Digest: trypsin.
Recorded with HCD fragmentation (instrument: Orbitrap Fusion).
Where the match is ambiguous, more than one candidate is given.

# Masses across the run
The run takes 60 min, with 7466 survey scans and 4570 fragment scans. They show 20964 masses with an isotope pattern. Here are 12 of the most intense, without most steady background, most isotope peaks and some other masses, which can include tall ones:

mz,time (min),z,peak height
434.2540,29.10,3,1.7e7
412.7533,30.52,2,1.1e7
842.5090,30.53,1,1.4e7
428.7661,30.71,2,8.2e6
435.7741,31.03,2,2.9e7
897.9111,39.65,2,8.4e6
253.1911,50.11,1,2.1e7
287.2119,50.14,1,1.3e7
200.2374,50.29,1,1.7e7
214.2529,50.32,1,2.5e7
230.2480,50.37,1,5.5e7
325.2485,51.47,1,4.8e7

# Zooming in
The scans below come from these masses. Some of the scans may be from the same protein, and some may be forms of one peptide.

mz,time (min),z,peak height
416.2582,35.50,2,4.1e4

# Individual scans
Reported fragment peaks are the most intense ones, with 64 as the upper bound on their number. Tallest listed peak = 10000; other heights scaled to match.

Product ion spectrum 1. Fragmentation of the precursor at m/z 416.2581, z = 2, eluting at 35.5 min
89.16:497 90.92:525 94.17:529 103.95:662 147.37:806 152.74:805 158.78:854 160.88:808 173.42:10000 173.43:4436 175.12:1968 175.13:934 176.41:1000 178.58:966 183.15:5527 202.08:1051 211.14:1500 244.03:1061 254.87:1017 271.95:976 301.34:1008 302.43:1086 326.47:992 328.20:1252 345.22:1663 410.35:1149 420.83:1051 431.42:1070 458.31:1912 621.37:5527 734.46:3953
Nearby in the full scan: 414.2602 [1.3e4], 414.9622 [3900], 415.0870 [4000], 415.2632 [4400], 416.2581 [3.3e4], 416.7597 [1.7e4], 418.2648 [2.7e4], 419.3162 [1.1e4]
Marked peaks:
- 175.12: y1 +R
- 345.22: y3 +GL
- 458.31: y4 +I
- 621.37: y5 +Y
- 734.46: y6 +L
- 211.14: b2 +PL
- 328.20: y3-NH3
- 183.15: a2
Shortlist:
1) PLYIGLR, probability 0.98
From: Malic enzyme (ME1, B8Y898, Bos taurus)

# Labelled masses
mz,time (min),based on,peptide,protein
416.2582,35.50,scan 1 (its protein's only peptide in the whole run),PLYIGLR,ME1 (rests on one peptide)